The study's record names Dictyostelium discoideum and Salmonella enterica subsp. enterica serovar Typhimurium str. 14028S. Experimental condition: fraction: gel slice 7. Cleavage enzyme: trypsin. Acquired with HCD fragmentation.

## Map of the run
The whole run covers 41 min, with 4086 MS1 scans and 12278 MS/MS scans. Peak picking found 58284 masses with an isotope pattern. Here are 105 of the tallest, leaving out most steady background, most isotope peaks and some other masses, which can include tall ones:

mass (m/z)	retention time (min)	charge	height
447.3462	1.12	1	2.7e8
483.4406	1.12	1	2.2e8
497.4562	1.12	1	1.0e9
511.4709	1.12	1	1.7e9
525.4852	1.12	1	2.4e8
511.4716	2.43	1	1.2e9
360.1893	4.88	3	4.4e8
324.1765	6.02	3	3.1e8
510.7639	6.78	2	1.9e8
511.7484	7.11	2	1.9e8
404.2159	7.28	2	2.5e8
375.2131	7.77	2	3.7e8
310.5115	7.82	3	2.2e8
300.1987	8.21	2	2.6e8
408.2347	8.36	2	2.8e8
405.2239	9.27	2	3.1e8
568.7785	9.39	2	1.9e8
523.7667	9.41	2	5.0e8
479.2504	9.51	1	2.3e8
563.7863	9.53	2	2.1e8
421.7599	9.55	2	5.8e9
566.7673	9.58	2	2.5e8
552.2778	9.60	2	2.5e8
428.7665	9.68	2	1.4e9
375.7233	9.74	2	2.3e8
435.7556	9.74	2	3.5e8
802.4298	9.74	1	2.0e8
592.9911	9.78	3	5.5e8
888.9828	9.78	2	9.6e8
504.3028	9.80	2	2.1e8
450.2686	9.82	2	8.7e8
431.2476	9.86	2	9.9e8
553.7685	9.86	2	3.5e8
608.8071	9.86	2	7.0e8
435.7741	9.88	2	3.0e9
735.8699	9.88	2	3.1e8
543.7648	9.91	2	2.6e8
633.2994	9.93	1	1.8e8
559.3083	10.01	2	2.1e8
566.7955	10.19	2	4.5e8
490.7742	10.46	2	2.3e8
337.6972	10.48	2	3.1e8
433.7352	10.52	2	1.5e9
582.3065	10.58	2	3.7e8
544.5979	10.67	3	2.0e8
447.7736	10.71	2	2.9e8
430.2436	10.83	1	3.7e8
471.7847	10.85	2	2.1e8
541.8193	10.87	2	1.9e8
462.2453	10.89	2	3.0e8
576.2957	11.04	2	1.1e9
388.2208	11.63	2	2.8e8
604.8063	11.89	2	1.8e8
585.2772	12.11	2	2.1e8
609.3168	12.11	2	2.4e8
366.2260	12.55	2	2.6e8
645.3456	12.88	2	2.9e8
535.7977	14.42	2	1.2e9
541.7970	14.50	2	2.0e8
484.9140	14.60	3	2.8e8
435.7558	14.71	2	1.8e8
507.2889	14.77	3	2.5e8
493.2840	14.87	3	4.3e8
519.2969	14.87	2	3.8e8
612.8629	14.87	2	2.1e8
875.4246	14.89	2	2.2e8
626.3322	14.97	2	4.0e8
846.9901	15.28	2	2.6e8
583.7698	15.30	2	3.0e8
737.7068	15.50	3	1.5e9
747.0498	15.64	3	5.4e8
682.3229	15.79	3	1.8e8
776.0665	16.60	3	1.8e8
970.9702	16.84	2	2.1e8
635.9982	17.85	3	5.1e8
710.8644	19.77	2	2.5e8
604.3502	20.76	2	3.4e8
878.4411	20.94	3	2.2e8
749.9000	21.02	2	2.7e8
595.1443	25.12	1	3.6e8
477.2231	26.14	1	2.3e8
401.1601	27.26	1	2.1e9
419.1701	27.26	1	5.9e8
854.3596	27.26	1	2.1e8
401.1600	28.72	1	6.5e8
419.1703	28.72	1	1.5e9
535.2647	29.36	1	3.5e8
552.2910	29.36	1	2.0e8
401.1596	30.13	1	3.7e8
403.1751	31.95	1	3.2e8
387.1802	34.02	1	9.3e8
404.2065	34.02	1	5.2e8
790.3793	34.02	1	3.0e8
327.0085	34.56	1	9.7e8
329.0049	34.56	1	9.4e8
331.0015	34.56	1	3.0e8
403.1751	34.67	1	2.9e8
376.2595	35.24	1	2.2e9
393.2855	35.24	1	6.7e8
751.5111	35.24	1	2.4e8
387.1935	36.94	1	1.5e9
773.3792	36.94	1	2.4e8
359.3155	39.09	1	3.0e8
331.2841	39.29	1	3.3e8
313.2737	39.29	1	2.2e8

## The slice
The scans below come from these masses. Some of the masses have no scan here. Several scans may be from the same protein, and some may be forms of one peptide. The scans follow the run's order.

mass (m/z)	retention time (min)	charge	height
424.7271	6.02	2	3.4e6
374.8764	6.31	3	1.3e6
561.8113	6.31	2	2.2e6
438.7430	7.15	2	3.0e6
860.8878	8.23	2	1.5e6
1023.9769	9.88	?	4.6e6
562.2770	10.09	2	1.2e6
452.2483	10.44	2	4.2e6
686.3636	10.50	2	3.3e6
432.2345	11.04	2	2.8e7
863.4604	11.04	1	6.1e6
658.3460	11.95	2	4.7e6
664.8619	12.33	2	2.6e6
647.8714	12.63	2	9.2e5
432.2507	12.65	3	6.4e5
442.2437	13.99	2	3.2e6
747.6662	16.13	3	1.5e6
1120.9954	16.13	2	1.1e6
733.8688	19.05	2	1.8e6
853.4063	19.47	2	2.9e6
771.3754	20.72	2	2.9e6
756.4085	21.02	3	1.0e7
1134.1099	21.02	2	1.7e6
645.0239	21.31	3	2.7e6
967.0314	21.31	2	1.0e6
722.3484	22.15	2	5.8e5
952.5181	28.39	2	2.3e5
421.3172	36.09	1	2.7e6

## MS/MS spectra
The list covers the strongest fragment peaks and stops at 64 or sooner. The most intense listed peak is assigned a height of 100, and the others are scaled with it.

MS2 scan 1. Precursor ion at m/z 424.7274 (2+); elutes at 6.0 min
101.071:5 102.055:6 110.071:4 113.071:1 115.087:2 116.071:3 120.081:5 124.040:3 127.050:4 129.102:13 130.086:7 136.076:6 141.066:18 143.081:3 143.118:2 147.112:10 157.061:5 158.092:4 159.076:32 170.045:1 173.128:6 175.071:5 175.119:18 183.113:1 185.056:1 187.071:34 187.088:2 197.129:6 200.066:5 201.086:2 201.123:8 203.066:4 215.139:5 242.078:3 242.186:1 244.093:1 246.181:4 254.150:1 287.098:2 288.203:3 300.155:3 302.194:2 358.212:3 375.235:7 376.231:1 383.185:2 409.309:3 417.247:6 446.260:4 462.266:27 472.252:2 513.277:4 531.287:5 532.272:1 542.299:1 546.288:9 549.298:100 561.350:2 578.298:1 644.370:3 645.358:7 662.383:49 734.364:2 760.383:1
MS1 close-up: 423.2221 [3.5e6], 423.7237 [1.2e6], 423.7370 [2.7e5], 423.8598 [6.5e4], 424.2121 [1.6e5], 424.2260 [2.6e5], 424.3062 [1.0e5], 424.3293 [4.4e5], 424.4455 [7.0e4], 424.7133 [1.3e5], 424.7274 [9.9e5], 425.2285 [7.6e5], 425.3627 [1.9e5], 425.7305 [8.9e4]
Possible identities:
- GEISSSIR, 0.99
From: Lysosomal alpha-mannosidase (manA, P34098)
Marked peaks: immonium E = 102.055 | int SS-H2O = 157.061 | y1-NH3 = 158.092 | a2 = 159.076 | int IS-CO = 173.128 | int SS = 175.071 | y1 = 175.119 | int IS-H2O = 183.113 | b2 = 187.071 | int IS = 201.123 | y2 = 288.203 | b3 = 300.155 | y3-NH3 = 358.212 | y3 = 375.235 | y4 = 462.266 | y5-H2O = 531.287 | y5-NH3 = 532.272 | y5 = 549.298 | y6-H2O = 644.370 | y6-NH3 = 645.358 | y6 = 662.383

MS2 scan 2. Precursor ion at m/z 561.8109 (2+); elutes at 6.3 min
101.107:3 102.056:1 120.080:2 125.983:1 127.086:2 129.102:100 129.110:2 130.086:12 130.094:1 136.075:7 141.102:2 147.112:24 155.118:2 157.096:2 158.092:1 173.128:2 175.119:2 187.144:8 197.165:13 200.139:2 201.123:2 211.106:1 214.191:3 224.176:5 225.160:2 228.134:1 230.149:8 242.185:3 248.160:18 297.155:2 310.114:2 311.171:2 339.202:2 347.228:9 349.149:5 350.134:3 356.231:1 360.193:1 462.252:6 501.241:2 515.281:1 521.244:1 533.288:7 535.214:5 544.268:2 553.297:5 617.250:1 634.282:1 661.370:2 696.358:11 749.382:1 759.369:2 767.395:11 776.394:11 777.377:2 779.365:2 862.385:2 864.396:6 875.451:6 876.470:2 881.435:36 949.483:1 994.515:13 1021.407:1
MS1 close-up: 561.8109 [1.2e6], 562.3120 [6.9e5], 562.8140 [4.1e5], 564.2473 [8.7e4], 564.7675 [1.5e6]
Possible identities:
- KINAYADVTK, 0.99
From: Large ribosomal subunit protein uL4 (rpl4, Q54Z69)
Marked peaks: a1 = 101.107 | y1-H2O = 129.102 | y1-NH3 = 130.086 | immonium Y = 136.075 | y1 = 147.112 | int VT-CO = 173.128 | int IN-CO = 200.139 | int VT = 201.123 | a2 = 214.191 | b2-H2O = 224.176 | b2-NH3 = 225.160 | int IN = 228.134 | y2-H2O = 230.149 | b2 = 242.185 | y2 = 248.160 | b3-NH3 = 339.202 | y3 = 347.228 | int NAY = 349.149 | int YAD = 350.134 | b3 = 356.231 | y4 = 462.252 | y5-H2O = 515.281 | y5 = 533.288 | precursor-NH3^2+ = 553.297 | b6 = 661.370 | y6 = 696.358 | y7-H2O = 749.382 | b7-NH3 = 759.369 | y7 = 767.395 | b7 = 776.394 | y8-NH3 = 864.396 | b8 = 875.451 | y8 = 881.435 | y9 = 994.515

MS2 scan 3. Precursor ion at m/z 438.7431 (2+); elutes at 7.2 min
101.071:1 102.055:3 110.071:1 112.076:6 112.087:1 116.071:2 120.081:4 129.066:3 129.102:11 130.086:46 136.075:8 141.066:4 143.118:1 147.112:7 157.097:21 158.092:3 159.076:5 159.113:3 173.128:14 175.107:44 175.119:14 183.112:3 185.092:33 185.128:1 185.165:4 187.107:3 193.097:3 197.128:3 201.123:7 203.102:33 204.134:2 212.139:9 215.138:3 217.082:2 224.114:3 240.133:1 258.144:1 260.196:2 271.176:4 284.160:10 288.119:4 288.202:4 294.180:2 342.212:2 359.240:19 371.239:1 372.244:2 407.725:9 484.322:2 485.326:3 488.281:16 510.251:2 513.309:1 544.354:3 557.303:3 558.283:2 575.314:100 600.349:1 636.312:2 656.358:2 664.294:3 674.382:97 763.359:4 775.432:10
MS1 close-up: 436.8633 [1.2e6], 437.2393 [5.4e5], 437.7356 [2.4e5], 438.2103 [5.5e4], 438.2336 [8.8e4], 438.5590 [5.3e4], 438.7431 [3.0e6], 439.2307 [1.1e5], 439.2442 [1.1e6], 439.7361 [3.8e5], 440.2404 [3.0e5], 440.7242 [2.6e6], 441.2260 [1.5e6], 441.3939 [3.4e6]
Possible identities:
- TTVSQ[+0.9840]ALR, 0.99
From: Large ribosomal subunit protein uL4 (rpl4, Q54Z69)
Marked peaks: immonium R-NH3 = 112.087 | y1-NH3 = 158.092 | int VS-CO = 159.113 | int TV-CO = 173.128 | a2 = 175.107 | y1 = 175.119 | int TV-H2O = 183.112 | b2-H2O = 185.092 | int AL = 185.128 | int VS = 187.107 | int TV = 201.123 | b2 = 203.102 | int SQ[+0.9840] = 217.082 | y2-NH3 = 271.176 | b3-H2O = 284.160 | int SQ[+0.9840]A = 288.119 | y2 = 288.202 | y3-NH3 = 342.212 | y3 = 359.240 | y4 = 488.281 | y5-H2O = 557.303 | y5-NH3 = 558.283 | y5 = 575.314 | y6 = 674.382 | y7 = 775.432

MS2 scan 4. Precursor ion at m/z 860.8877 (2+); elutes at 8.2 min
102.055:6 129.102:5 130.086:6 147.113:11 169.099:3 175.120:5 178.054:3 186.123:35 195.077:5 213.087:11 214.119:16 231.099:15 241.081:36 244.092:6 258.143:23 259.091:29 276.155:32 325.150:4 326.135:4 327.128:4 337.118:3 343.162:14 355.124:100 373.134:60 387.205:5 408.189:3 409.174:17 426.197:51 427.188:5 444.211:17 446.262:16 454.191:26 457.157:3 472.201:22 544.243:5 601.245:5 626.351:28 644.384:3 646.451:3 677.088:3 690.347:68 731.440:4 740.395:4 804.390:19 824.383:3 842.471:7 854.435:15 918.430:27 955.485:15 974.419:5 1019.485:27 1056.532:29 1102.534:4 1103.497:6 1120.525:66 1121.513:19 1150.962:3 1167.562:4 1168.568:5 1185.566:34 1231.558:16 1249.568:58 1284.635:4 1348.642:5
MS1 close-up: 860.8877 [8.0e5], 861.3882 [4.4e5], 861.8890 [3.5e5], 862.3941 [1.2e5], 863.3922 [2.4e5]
Possible identities:
- EENVETTNNPM[+15.9949]GIEK, 0.99
From: NAP family protein (DDB_G0278269, Q54YF1)
Marked peaks: a1 = 102.055 | y1-H2O = 129.102 | y1-NH3 = 130.086 | y1 = 147.113 | int NV-CO = 186.123 | int NV = 214.119 | a2 = 231.099 | b2-H2O = 241.081 | int EN = 244.092 | y2-H2O = 258.143 | b2 = 259.091 | y2 = 276.155 | int ENV-H2O = 325.150 | int ENV = 343.162 | b3-H2O = 355.124 | b3 = 373.134 | a4 = 444.211 | y4 = 446.262 | b4-H2O = 454.191 | b4 = 472.201 | int PM[+15.9949]GIE = 544.243 | b5 = 601.245 | y6-CH4SO = 626.351 | y6 = 690.347 | y7-CH4SO = 740.395 | y7 = 804.390 | y8-CH4SO = 854.435 | y8 = 918.430 | y9-CH4SO = 955.485 | y9 = 1019.485 | y10-CH4SO = 1056.532 | y10-NH3 = 1103.497 | y10 = 1120.525 | y11-CH4SO = 1185.566 | y11-H2O = 1231.558 | y11 = 1249.568 | y12-CH4SO = 1284.635 | y12 = 1348.642

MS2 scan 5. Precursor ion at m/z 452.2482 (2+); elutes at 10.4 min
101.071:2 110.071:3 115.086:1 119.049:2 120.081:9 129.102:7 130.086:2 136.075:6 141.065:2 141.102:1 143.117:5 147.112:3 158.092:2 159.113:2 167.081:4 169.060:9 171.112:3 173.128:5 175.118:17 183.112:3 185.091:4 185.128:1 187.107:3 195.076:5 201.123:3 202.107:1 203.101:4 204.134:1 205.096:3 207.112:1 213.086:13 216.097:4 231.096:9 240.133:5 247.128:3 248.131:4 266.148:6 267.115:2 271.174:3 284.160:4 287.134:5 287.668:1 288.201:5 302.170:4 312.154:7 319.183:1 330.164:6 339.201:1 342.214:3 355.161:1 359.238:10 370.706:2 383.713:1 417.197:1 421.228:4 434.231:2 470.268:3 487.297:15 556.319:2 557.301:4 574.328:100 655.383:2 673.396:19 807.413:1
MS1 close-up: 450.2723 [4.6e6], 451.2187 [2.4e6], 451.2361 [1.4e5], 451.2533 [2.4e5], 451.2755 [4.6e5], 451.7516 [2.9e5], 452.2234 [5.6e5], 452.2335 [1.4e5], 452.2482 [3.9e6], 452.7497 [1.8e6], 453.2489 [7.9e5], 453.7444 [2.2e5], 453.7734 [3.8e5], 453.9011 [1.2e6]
Compared with scan 3, the neutral mass is about 27.01 Da heavier. Shared peaks include that scan's y1, y2 and y3.
Possible identities:
- [+27.9949]-TTVSQALR, 0.80
- other, 0.20
From: Large ribosomal subunit protein uL4 (rpl4, Q54Z69), if the peptide is right
Marked peaks: immonium Q = 101.071 | y1-NH3 = 158.092 | int VS-CO = 159.113 | int TV-CO = 173.128 | y1 = 175.118 | int TV-H2O = 183.112 | int AL = 185.128 | int VS = 187.107 | int TV = 201.123 | a2 = 203.101 | b2-H2O = 213.086 | int SQ = 216.097 | b2 = 231.096 | y2-NH3 = 271.174 | int SQA = 287.134 | y5^2+ = 287.668 | y2 = 288.201 | a3 = 302.170 | b3-H2O = 312.154 | b3 = 330.164 | y3-NH3 = 342.214 | y3 = 359.238 | b4 = 417.197 | y4-NH3 = 470.268 | y4 = 487.297 | y5-H2O = 556.319 | y5-NH3 = 557.301 | y5 = 574.328 | y6-H2O = 655.383 | y6 = 673.396

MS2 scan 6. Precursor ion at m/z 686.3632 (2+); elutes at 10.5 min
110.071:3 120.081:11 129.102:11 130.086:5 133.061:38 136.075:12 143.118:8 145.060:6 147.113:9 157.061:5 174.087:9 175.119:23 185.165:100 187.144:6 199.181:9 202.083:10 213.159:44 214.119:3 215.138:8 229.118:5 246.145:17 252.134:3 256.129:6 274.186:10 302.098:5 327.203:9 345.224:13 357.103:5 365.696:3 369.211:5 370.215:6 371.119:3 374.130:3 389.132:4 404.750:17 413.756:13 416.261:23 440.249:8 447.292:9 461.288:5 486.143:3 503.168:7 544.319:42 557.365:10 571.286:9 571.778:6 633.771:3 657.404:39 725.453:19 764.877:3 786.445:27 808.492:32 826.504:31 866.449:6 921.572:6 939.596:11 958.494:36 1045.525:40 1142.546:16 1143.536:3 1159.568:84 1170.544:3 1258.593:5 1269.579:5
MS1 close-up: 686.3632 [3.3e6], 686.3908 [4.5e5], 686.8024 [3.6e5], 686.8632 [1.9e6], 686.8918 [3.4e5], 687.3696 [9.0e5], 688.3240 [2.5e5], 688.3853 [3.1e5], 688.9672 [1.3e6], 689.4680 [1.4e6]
Possible identities:
- LVNSD[+57.0215]EIQAAVR, 0.75
- other, 0.25
From: Large ribosomal subunit protein uL4 (rpl4, Q54Z69), if the peptide is right
Marked peaks: int NS-CO = 174.087 | y1 = 175.119 | a2 = 185.165 | int NS = 202.083 | b2 = 213.159 | int VN = 214.119 | y2 = 274.186 | int D[+57.0215]E = 302.098 | b3 = 327.203 | y3 = 345.224 | int SD[+57.0215]E-H2O = 371.119 | int NSD[+57.0215] = 374.130 | int SD[+57.0215]E = 389.132 | y4 = 416.261 | y5 = 544.319 | y10-H2O^2+ = 571.286 | y10-NH3^2+ = 571.778 | y6 = 657.404 | y7 = 786.445 | y8 = 958.494 | y9 = 1045.525 | y10-NH3 = 1142.546 | y10 = 1159.568

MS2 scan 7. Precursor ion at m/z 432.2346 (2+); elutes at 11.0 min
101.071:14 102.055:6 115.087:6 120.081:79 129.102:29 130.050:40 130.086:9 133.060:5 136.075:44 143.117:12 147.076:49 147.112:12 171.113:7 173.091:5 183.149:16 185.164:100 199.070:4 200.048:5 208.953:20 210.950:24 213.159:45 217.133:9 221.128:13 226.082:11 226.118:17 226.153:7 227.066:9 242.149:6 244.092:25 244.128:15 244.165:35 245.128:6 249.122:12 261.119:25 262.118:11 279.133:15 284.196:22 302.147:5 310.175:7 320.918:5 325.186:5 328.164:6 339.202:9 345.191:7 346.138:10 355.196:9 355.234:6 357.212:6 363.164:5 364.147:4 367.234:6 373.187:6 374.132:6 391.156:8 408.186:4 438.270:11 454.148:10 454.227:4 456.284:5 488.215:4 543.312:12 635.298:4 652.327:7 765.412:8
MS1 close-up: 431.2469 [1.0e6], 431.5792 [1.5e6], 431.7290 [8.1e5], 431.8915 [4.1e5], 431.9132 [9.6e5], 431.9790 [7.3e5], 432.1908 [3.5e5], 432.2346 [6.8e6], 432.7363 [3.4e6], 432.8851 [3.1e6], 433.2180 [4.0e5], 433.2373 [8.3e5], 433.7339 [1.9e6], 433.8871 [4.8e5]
Possible identities:
- LVAATFNQ, 0.85
- other, 0.15
From: Large ribosomal subunit protein uL4 (rpl4, Q54Z69)
Marked peaks: immonium Q = 101.071 | immonium F = 120.081 | y1-NH3 = 130.050 | int VA-CO = 143.117 | y1 = 147.076 | int VA = 171.113 | int AT = 173.091 | a2 = 185.164 | b2 = 213.159 | int TF-CO = 221.128 | int AAT-H2O = 226.118 | int VAA = 242.149 | y2-NH3 = 244.092 | int AAT = 244.128 | int TF = 249.122 | y2 = 261.119 | int FN = 262.118 | b3 = 284.196 | b4 = 355.234 | int TFN = 363.164 | y3-NH3 = 391.156 | y3 = 408.186 | b5-H2O = 438.270 | b5 = 456.284

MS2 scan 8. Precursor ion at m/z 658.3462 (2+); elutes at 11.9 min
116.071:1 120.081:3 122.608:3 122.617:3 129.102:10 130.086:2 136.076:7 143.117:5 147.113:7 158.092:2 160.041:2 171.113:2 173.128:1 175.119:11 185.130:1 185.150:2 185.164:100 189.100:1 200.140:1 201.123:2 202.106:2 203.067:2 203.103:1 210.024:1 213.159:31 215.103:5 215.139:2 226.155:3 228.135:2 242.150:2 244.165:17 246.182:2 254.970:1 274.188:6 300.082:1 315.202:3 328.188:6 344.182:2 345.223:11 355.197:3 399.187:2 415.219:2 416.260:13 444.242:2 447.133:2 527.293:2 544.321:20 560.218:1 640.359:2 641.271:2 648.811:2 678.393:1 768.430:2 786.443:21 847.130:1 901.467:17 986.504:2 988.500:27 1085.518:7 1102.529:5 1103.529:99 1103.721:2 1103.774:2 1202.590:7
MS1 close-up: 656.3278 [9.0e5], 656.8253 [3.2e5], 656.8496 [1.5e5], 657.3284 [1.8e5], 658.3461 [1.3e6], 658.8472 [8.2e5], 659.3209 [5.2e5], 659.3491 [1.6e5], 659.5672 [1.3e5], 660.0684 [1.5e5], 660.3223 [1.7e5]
Possible identities:
- LVN[+0.9840]SDEIQAAVR, 0.99
From: Large ribosomal subunit protein uL4 (rpl4, Q54Z69)
Marked peaks: int AV-CO = 143.117 | y1-NH3 = 158.092 | int AV = 171.113 | y1 = 175.119 | a2 = 185.164 | int N[+0.9840]S = 203.067 | b2 = 213.159 | int VN[+0.9840] = 215.103 | int IQ = 242.150 | y2 = 274.188 | b3 = 328.188 | y3 = 345.223 | b4 = 415.219 | y4 = 416.260 | int N[+0.9840]SDE = 447.133 | y5-NH3 = 527.293 | y5 = 544.321 | b6-H2O = 641.271 | y7-H2O = 768.430 | y7 = 786.443 | y8 = 901.467 | y9 = 988.500 | y10-H2O = 1085.518 | y10 = 1103.529 | y11 = 1202.590

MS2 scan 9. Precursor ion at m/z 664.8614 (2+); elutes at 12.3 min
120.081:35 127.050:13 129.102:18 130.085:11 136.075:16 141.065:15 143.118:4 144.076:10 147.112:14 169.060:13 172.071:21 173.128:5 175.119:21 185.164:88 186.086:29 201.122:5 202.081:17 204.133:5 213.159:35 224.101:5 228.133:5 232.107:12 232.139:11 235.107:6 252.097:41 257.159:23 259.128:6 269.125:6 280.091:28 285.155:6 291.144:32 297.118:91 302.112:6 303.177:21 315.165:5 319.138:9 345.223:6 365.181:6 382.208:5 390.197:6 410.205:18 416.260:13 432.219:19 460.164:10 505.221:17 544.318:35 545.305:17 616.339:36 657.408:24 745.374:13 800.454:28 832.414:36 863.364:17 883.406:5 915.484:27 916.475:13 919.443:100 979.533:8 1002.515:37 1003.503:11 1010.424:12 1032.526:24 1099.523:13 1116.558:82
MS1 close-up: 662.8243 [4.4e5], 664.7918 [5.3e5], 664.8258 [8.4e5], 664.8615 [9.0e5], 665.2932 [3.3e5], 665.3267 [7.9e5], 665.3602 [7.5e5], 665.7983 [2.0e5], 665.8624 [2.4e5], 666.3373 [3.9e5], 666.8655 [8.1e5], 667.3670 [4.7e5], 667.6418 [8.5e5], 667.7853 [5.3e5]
Compared with scan 8, the neutral mass is about 13.03 Da heavier. The peaks in common include that scan's b2, y1, y3, y4 and y5. Shifted by that mass: scan 8's y10 to 1116.558.
Possible identities:
- LVNSDE[+14.0157]IQAAVR, 0.90
From: Large ribosomal subunit protein uL4 (rpl4, Q54Z69)
Marked peaks: y1 = 175.119 | a2 = 185.164 | b2 = 213.159 | y2-NH3 = 257.159 | y3 = 345.223 | y4 = 416.260 | int NSDE[+14.0157] = 460.164 | y5 = 544.318 | y6 = 657.408 | y7 = 800.454 | y8 = 915.484 | y9 = 1002.515 | y10-NH3 = 1099.523 | y10 = 1116.558

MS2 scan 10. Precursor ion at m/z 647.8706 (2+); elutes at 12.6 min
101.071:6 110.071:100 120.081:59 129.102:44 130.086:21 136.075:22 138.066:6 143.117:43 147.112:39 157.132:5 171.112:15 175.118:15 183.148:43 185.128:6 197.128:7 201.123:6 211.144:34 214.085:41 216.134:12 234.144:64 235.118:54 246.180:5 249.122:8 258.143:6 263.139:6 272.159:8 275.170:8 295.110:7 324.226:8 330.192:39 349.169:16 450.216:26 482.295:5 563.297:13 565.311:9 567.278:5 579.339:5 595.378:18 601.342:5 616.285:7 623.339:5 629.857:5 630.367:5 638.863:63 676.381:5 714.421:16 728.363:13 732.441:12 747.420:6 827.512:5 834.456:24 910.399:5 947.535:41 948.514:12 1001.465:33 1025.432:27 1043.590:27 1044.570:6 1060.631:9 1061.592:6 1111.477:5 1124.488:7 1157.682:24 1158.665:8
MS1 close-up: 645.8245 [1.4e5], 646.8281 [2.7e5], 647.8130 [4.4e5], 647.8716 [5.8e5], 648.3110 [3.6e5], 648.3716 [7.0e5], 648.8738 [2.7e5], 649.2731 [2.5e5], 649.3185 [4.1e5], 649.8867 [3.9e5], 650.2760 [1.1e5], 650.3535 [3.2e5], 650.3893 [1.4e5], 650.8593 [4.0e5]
Possible identities:
- HPILSALITDSK, 0.99
From: NAP family protein (DDB_G0278269, Q54YF1)
Marked peaks: immonium H = 110.071 | y1-H2O = 129.102 | y1-NH3 = 130.086 | y1 = 147.112 | int AL-CO = 157.132 | int PI-CO = 183.148 | int AL = 185.128 | int LS = 201.123 | int PI = 211.144 | y2-H2O = 216.134 | y2 = 234.144 | b2 = 235.118 | int LSA = 272.159 | int PIL = 324.226 | b3-H2O = 330.192 | y3 = 349.169 | y4 = 450.216 | int PILSA = 482.295 | y5 = 563.297 | y11^2+ = 579.339 | int PILSAL = 595.378 | b6-H2O = 601.342 | precursor-H2O^2+ = 638.863 | y6 = 676.381 | b7-H2O = 714.421 | b7 = 732.441 | y7 = 747.420 | b8-H2O = 827.512 | y8 = 834.456 | y9 = 947.535 | b10-H2O = 1043.590 | y10 = 1060.631 | b10 = 1061.592 | y11 = 1157.682

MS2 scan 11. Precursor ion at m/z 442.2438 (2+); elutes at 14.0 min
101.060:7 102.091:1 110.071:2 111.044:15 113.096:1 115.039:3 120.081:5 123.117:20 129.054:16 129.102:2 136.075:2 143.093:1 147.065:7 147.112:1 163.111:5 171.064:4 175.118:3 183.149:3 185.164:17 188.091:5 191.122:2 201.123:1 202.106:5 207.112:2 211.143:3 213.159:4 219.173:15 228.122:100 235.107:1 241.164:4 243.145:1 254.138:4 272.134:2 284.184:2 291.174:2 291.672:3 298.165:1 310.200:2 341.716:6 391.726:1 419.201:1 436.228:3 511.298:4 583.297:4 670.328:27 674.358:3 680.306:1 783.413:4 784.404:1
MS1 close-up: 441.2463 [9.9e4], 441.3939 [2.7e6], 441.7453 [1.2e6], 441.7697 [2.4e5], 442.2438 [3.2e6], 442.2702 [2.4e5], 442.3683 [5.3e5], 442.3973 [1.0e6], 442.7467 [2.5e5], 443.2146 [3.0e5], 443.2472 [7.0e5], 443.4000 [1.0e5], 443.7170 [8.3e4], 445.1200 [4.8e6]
Possible identities:
- VLSFFNR selected as M+1, 0.90
From: 3'(2'),5'-bisphosphate nucleotidase (DDB_G0268652, Q55F34)
Marked peaks: immonium F = 120.081 | y1 = 175.118 | a2 = 185.164 | b2 = 213.159 | y2-NH3 = 272.134 | y3-NH3 = 419.201 | y3 = 436.228 | y4 = 583.297 | y5 = 670.328 | y6 = 783.413

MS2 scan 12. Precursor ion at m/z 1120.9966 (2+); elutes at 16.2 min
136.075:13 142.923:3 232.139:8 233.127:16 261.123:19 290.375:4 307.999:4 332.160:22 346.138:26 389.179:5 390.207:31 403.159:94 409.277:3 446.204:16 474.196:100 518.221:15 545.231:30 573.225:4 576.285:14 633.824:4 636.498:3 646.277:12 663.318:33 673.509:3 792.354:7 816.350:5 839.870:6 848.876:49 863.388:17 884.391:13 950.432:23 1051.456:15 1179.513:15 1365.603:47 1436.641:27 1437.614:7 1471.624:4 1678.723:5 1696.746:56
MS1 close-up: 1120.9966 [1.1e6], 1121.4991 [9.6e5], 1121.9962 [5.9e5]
Possible identities:
- [-17.0265]-QAYGAAPYAGEQTSAESWGTGR, 0.99
From: Large ribosomal subunit protein uL4 (rpl4, Q54Z69)
Marked peaks: immonium Y = 136.075 | y2 = 232.139 | int PY-CO = 233.127 | int PY = 261.123 | int APY = 332.160 | b3 = 346.138 | int PYAG = 389.179 | y4 = 390.207 | b4 = 403.159 | a5 = 446.204 | b5 = 474.196 | int PYAGE = 518.221 | b6 = 545.231 | y5 = 576.285 | y12-NH3^2+ = 646.277 | y6 = 663.318 | y7 = 792.354 | y16-H2O^2+ = 839.870 | y16^2+ = 848.876 | y8 = 863.388 | y17^2+ = 884.391 | y9 = 950.432 | y13 = 1365.603 | y14 = 1436.641 | y16-H2O = 1678.723 | y16 = 1696.746

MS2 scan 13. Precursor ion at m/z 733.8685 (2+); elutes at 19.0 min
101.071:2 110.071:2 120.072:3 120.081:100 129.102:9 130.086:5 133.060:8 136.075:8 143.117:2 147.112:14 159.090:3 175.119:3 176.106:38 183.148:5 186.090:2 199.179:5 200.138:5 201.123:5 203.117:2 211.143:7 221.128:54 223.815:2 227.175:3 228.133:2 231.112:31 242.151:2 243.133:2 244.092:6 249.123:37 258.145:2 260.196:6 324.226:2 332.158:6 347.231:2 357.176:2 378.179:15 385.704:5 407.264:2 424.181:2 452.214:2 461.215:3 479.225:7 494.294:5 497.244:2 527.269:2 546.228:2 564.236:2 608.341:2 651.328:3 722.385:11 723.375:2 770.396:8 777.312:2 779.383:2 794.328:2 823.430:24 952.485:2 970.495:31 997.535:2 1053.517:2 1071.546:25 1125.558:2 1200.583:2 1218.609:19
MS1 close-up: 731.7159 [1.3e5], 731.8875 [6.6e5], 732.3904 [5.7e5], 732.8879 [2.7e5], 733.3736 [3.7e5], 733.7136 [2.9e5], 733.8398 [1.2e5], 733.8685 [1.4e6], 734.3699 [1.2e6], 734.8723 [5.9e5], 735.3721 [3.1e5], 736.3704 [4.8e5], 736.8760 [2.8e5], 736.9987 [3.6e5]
Possible identities:
- FTFTFTNNSFIK, 0.99
From: NAP family protein (DDB_G0278269, Q54YF1)
Marked peaks: immonium F = 120.081 | y1-H2O = 129.102 | y1-NH3 = 130.086 | y1 = 147.112 | a2 = 221.128 | b2-H2O = 231.112 | b2 = 249.123 | y2 = 260.196 | b3-H2O = 378.179 | y3 = 407.264 | b4-H2O = 479.225 | y4 = 494.294 | b4 = 497.244 | y9-H2O^2+ = 527.269 | y5 = 608.341 | y11-H2O^2+ = 651.328 | y6 = 722.385 | y7 = 823.430 | y8-H2O = 952.485 | y8 = 970.495 | y9 = 1071.546 | y10 = 1218.609

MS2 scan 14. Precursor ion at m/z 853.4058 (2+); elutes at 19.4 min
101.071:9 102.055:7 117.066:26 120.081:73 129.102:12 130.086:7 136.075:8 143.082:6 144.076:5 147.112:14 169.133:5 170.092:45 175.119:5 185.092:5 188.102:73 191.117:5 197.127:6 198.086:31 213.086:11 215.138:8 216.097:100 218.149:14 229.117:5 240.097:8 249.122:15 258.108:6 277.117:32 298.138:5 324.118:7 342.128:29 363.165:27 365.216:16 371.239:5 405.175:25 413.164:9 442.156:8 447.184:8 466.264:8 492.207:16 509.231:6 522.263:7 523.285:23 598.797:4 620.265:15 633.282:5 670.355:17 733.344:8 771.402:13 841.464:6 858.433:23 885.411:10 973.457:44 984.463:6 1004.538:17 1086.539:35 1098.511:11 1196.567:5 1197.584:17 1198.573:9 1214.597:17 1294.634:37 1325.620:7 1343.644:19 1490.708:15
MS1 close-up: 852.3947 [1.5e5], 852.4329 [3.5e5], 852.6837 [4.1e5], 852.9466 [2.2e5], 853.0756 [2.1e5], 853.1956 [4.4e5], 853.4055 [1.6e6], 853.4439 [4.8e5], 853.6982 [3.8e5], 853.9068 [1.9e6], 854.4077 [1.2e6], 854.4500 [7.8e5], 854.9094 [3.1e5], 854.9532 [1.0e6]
Possible identities:
- [+57.0215]-SAFEQLDSTFGTFAK, 0.70
- other, 0.30
From: Large ribosomal subunit protein uL4 (rpl4, Q54Z69), if the peptide is right
Marked peaks: immonium Q = 101.071 | immonium E = 102.055 | a1 = 117.066 | immonium F = 120.081 | y1-H2O = 129.102 | y1-NH3 = 130.086 | y1 = 147.112 | a2 = 188.102 | b2-H2O = 198.086 | b2 = 216.097 | y2 = 218.149 | int LD = 229.117 | int EQ-H2O = 240.097 | int TF = 249.122 | int EQ = 258.108 | int FE = 277.117 | b3 = 363.165 | y3 = 365.216 | int FEQ = 405.175 | y4 = 466.264 | b4 = 492.207 | y5 = 523.285 | y11-H2O^2+ = 598.797 | b5 = 620.265 | y6 = 670.355 | b6 = 733.344 | y7 = 771.402 | y8 = 858.433 | y9 = 973.457 | y10 = 1086.539 | y11-NH3 = 1197.584 | y11 = 1214.597 | y12 = 1343.644 | y13 = 1490.708

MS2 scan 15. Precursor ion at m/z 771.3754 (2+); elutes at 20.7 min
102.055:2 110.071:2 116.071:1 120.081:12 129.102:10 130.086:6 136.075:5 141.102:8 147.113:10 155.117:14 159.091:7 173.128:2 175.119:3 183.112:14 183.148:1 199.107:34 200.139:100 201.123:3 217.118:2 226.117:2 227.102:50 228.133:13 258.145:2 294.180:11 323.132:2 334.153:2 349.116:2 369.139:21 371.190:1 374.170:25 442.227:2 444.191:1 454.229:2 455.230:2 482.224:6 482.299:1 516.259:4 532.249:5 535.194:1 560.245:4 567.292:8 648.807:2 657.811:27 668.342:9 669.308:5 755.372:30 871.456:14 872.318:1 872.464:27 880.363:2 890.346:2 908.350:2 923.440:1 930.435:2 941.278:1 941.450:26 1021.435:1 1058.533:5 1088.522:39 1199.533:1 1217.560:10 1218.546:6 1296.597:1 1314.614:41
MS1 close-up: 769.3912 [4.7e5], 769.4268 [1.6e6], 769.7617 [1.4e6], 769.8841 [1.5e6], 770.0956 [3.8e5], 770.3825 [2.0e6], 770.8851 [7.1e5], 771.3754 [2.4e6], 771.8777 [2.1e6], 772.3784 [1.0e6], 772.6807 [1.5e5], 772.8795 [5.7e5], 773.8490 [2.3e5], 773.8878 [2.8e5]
Possible identities:
- NIPEFWSTC[+57.0215]IFK, 0.99
From: NAP family protein (DDB_G0278269, Q54YF1)
Marked peaks: immonium E = 102.055 | immonium F = 120.081 | y1-H2O = 129.102 | y1-NH3 = 130.086 | y1 = 147.113 | immonium W = 159.091 | int PE-CO = 199.107 | a2 = 200.139 | int PE = 227.102 | b2 = 228.133 | y2 = 294.180 | int FW = 334.153 | int STC[+57.0215] = 349.116 | int PEF = 374.170 | b4 = 454.229 | int WSTC[+57.0215] = 535.194 | int PEFW = 560.245 | y4 = 567.292 | y10-H2O^2+ = 648.807 | y10^2+ = 657.811 | y5 = 668.342 | y6 = 755.372 | y7-H2O = 923.440 | y7 = 941.450 | y8 = 1088.522 | y9 = 1217.560 | y10-H2O = 1296.597 | y10 = 1314.614

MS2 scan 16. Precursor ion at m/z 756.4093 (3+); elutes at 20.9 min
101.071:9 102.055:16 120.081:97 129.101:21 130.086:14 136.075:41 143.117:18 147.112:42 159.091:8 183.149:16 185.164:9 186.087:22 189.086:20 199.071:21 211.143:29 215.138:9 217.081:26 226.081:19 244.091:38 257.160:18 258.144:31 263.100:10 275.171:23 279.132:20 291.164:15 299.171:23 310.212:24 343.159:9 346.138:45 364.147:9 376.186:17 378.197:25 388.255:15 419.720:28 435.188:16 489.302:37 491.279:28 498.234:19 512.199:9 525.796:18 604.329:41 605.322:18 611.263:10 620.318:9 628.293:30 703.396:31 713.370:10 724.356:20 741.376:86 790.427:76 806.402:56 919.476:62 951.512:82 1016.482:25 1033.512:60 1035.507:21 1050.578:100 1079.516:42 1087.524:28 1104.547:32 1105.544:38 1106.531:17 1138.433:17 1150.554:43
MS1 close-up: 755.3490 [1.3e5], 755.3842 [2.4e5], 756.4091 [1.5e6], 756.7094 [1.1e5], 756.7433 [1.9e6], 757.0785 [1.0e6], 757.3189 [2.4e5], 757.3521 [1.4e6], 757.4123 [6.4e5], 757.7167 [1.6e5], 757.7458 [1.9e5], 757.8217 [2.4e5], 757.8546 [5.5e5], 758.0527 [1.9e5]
Possible identities:
- IN[+0.9840]GINEVPLVIANESVDTLQK, 0.90
- INGIN[+0.9840]EVPLVIANESVDTLQK, 0.10
From: Large ribosomal subunit protein uL4 (rpl4, Q54Z69)
Marked peaks (best match): immonium Q = 101.071 | immonium E = 102.055 | y1-H2O = 129.101 | y1-NH3 = 130.086 | y1 = 147.112 | int PL-CO = 183.149 | int AN = 186.087 | int ES-CO = 189.086 | int ES-H2O = 199.071 | int PL = 211.143 | int TL = 215.138 | int ES = 217.081 | int NE-H2O = 226.081 | int NE = 244.091 | y2-H2O = 257.160 | a3 = 258.144 | y2 = 275.171 | int IAN = 299.171 | int VPL = 310.212 | int NEV = 343.159 | y3 = 388.255 | y4 = 489.302 | y5 = 604.329 | y6 = 703.396 | b7-NH3 = 724.356 | b7 = 741.376 | y7 = 790.427 | y8 = 919.476 | b9 = 951.512 | y9-NH3 = 1016.482 | y9 = 1033.512 | b10 = 1050.578 | y10-NH3 = 1087.524 | y10 = 1104.547 | y10 M+1 = 1105.544

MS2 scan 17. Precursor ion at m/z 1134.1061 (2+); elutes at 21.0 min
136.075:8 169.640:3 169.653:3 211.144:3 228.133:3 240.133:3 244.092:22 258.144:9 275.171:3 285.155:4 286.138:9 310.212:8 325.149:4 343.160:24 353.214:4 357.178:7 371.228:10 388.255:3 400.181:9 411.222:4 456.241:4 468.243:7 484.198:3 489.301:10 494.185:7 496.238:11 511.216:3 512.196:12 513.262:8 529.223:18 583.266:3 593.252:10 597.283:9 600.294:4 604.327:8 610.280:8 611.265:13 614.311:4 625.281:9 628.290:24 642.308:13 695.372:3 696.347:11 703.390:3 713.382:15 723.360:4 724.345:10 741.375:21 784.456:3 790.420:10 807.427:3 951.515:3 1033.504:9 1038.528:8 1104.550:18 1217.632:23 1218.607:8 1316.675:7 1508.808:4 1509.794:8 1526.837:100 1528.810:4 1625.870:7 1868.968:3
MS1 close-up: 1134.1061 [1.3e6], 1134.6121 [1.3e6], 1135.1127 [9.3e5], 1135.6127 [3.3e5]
Same neutral mass as scan 16, in a different charge state and at about the same time. The peaks in common include that scan's y2, y3, y4, y5, y6, y7, y9 and y10.
Possible identities:
- IN[+0.9840]GINEVPLVIANESVDTLQK, 0.75
- INGIN[+0.9840]EVPLVIANESVDTLQK, 0.10
- other, 0.15
From: Large ribosomal subunit protein uL4 (rpl4, Q54Z69), if the peptide is right
Marked peaks (best match): int PL = 211.144 | int IN = 228.133 | int NE = 244.092 | a3 = 258.144 | y2 = 275.171 | int GIN = 285.155 | b3 = 286.138 | int VPL = 310.212 | int NEV-H2O = 325.149 | int NEV = 343.160 | int INE = 357.178 | y3-NH3 = 371.228 | y3 = 388.255 | int N[+0.9840]GIN = 400.181 | int INEV = 456.241 | y4 = 489.301 | b5-NH3 = 496.238 | b5 = 513.262 | y5 = 604.327 | a6 = 614.311 | b6-NH3 = 625.281 | b6 = 642.308 | y6 = 703.390 | a7 = 713.382 | b7-H2O = 723.360 | b7-NH3 = 724.345 | b7 = 741.375 | y7 = 790.420 | b9 = 951.515 | y9 = 1033.504 | y10 = 1104.550 | y11 = 1217.632 | y14-H2O = 1508.808 | y14-NH3 = 1509.794 | y14 = 1526.837 | y17 = 1868.968

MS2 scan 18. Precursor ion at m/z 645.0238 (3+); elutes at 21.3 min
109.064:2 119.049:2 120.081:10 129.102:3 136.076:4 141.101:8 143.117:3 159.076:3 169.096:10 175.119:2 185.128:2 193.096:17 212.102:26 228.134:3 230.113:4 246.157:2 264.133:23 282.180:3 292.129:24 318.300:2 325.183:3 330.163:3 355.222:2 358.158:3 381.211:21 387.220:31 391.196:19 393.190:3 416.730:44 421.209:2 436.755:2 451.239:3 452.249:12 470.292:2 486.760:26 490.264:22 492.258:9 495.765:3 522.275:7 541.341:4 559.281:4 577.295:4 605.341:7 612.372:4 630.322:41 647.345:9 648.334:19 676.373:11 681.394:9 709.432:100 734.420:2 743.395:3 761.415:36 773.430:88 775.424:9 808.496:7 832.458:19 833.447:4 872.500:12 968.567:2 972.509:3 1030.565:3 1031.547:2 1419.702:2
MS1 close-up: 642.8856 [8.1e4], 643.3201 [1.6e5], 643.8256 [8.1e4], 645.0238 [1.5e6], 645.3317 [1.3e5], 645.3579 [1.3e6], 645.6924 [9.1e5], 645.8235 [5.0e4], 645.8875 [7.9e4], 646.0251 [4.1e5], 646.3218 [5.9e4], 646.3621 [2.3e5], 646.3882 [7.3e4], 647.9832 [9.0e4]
Possible identities:
- [+57.0215]-YAVVSALAASAVPALVM[+15.9949]AR, 0.70
- other, 0.30
From: Large ribosomal subunit protein uL4 (rpl4, Q54Z69), if the peptide is right
Marked peaks: immonium Y = 136.076 | int PA-CO = 141.101 | int SA = 159.076 | int PA = 169.096 | y1 = 175.119 | int AL = 185.128 | a1 = 193.096 | int AAS-H2O = 212.102 | int AAS = 230.113 | y2 = 246.157 | a2 = 264.133 | int PAL = 282.180 | b2 = 292.129 | y7-CH4SO^2+ = 355.222 | y7^2+ = 387.220 | b3 = 391.196 | y3 = 393.190 | y8^2+ = 436.755 | b4 = 490.264 | y4 = 492.258 | y5-CH4SO = 541.341 | b5-H2O = 559.281 | b5 = 577.295 | y5 = 605.341 | b6-H2O = 630.322 | b6 = 648.334 | y6 = 676.373 | y7-CH4SO = 709.432 | b7 = 761.415 | y7 = 773.430 | y8-CH4SO = 808.496 | b8 = 832.458 | y8 = 872.500 | b10-H2O = 972.509 | y10 = 1030.565

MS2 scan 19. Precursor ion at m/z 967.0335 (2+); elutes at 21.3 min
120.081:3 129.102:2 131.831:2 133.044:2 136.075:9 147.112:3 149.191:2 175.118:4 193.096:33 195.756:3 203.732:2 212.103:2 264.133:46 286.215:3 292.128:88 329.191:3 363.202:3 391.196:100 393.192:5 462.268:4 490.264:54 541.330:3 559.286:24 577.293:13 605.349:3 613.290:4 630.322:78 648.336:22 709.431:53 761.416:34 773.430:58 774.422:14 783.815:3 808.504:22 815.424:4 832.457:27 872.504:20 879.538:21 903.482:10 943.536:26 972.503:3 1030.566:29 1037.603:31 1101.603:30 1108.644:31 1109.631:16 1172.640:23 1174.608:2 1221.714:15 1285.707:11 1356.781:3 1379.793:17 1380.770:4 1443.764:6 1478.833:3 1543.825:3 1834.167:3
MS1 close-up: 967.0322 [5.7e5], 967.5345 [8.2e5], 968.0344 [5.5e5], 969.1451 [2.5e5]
Possible identities:
- [+57.0215]-YAVVSALAASAVPALVM[+15.9949]AR, 0.75
- other, 0.25
From: Large ribosomal subunit protein uL4 (rpl4, Q54Z69), if the peptide is right
Marked peaks: immonium Y = 136.075 | y1 = 175.118 | a1 = 193.096 | a2 = 264.133 | b2 = 292.128 | y3-CH4SO = 329.191 | a3 = 363.202 | b3 = 391.196 | y3 = 393.192 | a4 = 462.268 | b4 = 490.264 | b5-H2O = 559.286 | b5 = 577.293 | b6-H2O = 630.322 | b6 = 648.336 | y7-CH4SO = 709.431 | b7 = 761.416 | y7 = 773.430 | y8-CH4SO = 808.504 | b8 = 832.457 | y8 = 872.504 | y9-CH4SO = 879.538 | b9 = 903.482 | y9 = 943.536 | b10-H2O = 972.503 | y10 = 1030.566 | y11-CH4SO = 1037.603 | y11 = 1101.603 | y12-CH4SO = 1108.644 | y12 = 1172.640 | y15-CH4SO = 1379.793

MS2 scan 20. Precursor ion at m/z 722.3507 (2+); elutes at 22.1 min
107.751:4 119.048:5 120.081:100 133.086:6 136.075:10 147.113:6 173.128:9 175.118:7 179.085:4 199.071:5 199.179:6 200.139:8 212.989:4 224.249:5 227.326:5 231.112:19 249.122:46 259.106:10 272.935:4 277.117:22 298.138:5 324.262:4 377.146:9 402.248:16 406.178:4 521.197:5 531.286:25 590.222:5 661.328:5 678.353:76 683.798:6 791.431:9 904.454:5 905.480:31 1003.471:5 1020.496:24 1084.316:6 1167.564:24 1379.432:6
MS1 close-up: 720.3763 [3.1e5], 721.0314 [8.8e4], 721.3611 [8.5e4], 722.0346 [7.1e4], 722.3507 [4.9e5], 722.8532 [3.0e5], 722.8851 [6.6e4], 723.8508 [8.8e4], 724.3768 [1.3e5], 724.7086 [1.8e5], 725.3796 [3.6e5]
Possible identities:
- EFFDNIFENLR, 0.99
From: Mitochondrial import inner membrane translocase subunit tim50 (timm50, Q55C70)
Marked peaks: immonium F = 120.081 | y1 = 175.118 | a2 = 249.122 | b2-H2O = 259.106 | b2 = 277.117 | int FDN = 377.146 | y3 = 402.248 | b3-H2O = 406.178 | b4-H2O = 521.197 | y4 = 531.286 | y5-NH3 = 661.328 | y5 = 678.353 | y6 = 791.431 | y7 = 905.480 | y8-NH3 = 1003.471 | y8 = 1020.496 | y9 = 1167.564

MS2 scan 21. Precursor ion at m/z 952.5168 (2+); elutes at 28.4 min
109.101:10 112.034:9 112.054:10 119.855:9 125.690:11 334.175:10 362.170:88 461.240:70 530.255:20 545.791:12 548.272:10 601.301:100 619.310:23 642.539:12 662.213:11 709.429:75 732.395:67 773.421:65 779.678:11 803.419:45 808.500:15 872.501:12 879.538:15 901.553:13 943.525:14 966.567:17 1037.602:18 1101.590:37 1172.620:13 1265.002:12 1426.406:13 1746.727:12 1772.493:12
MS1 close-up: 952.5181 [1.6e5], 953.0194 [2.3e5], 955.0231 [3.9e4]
Possible identities:
- [+27.9949]-YAVVSALAASAVPALVM[+15.9949]AR, 0.90
From: Large ribosomal subunit protein uL4 (rpl4, Q54Z69)
Marked peaks: a3 = 334.175 | b3 = 362.170 | b4 = 461.240 | b5-H2O = 530.255 | b5 = 548.272 | b6-H2O = 601.301 | b6 = 619.310 | b7 = 732.395 | y7 = 773.421 | b8 = 803.419 | y8-CH4SO = 808.500 | y8 = 872.501 | y9-CH4SO = 879.538 | y9 = 943.525 | y10-CH4SO = 966.567 | y11-CH4SO = 1037.602 | y11 = 1101.590

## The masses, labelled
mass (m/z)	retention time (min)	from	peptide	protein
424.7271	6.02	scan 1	GEISSSIR	manA
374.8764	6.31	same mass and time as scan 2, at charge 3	KINAYADVTK	rpl4
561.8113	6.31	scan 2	KINAYADVTK	rpl4
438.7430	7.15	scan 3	TTVSQ[+0.9840]ALR	rpl4
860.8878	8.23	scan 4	EENVETTNNPM[+15.9949]GIEK	NAP family protein (Q54YF1)
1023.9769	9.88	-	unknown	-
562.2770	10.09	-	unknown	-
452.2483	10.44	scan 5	[+27.9949]-TTVSQALR (uncertain)	rpl4, if the peptide is right
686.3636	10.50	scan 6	LVNSD[+57.0215]EIQAAVR (uncertain)	rpl4, if the peptide is right
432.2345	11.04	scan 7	LVAATFNQ	rpl4
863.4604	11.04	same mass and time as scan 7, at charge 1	LVAATFNQ	rpl4
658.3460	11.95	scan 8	LVN[+0.9840]SDEIQAAVR	rpl4
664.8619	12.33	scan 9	LVNSDE[+14.0157]IQAAVR	rpl4
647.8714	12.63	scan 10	HPILSALITDSK	NAP family protein (Q54YF1)
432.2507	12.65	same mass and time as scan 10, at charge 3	HPILSALITDSK	NAP family protein (Q54YF1)
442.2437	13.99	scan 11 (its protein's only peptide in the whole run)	VLSFFNR selected as M+1	DDB_G0268652 (rests on one peptide)
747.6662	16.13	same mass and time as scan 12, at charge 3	[-17.0265]-QAYGAAPYAGEQTSAESWGTGR	rpl4
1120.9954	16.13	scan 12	[-17.0265]-QAYGAAPYAGEQTSAESWGTGR	rpl4
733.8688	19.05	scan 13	FTFTFTNNSFIK	NAP family protein (Q54YF1)
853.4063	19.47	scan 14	[+57.0215]-SAFEQLDSTFGTFAK (uncertain)	rpl4, if the peptide is right
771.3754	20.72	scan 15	NIPEFWSTC[+57.0215]IFK	NAP family protein (Q54YF1)
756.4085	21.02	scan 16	IN[+0.9840]GINEVPLVIANESVDTLQK (site uncertain)	rpl4
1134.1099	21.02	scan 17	IN[+0.9840]GINEVPLVIANESVDTLQK (uncertain)	rpl4, if the peptide is right
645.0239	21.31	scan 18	[+57.0215]-YAVVSALAASAVPALVM[+15.9949]AR (uncertain)	rpl4, if the peptide is right
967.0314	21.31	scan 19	[+57.0215]-YAVVSALAASAVPALVM[+15.9949]AR (uncertain)	rpl4, if the peptide is right
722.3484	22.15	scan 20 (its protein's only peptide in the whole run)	EFFDNIFENLR	timm50 (rests on one peptide)
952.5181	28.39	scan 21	[+27.9949]-YAVVSALAASAVPALVM[+15.9949]AR	rpl4
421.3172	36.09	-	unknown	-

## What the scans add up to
- Scans 2, 3, 7, 8, 9, 12, 16 and 21: 7 peptides of Large ribosomal subunit protein uL4 (rpl4, Q54Z69). These scans cover residues 48-69, 120-138, 142-162, 172-181, 214-221, 291-302 and 362-369 of its 369 residues. Scans 5, 6, 14, 17, 18 and 19 may belong here too.
- Scans 4, 10, 13 and 15: 4 peptides of NAP family protein (DDB_G0278269, Q54YF1). These scans cover residues 90-104, 152-175 and 198-209 of its 286 residues.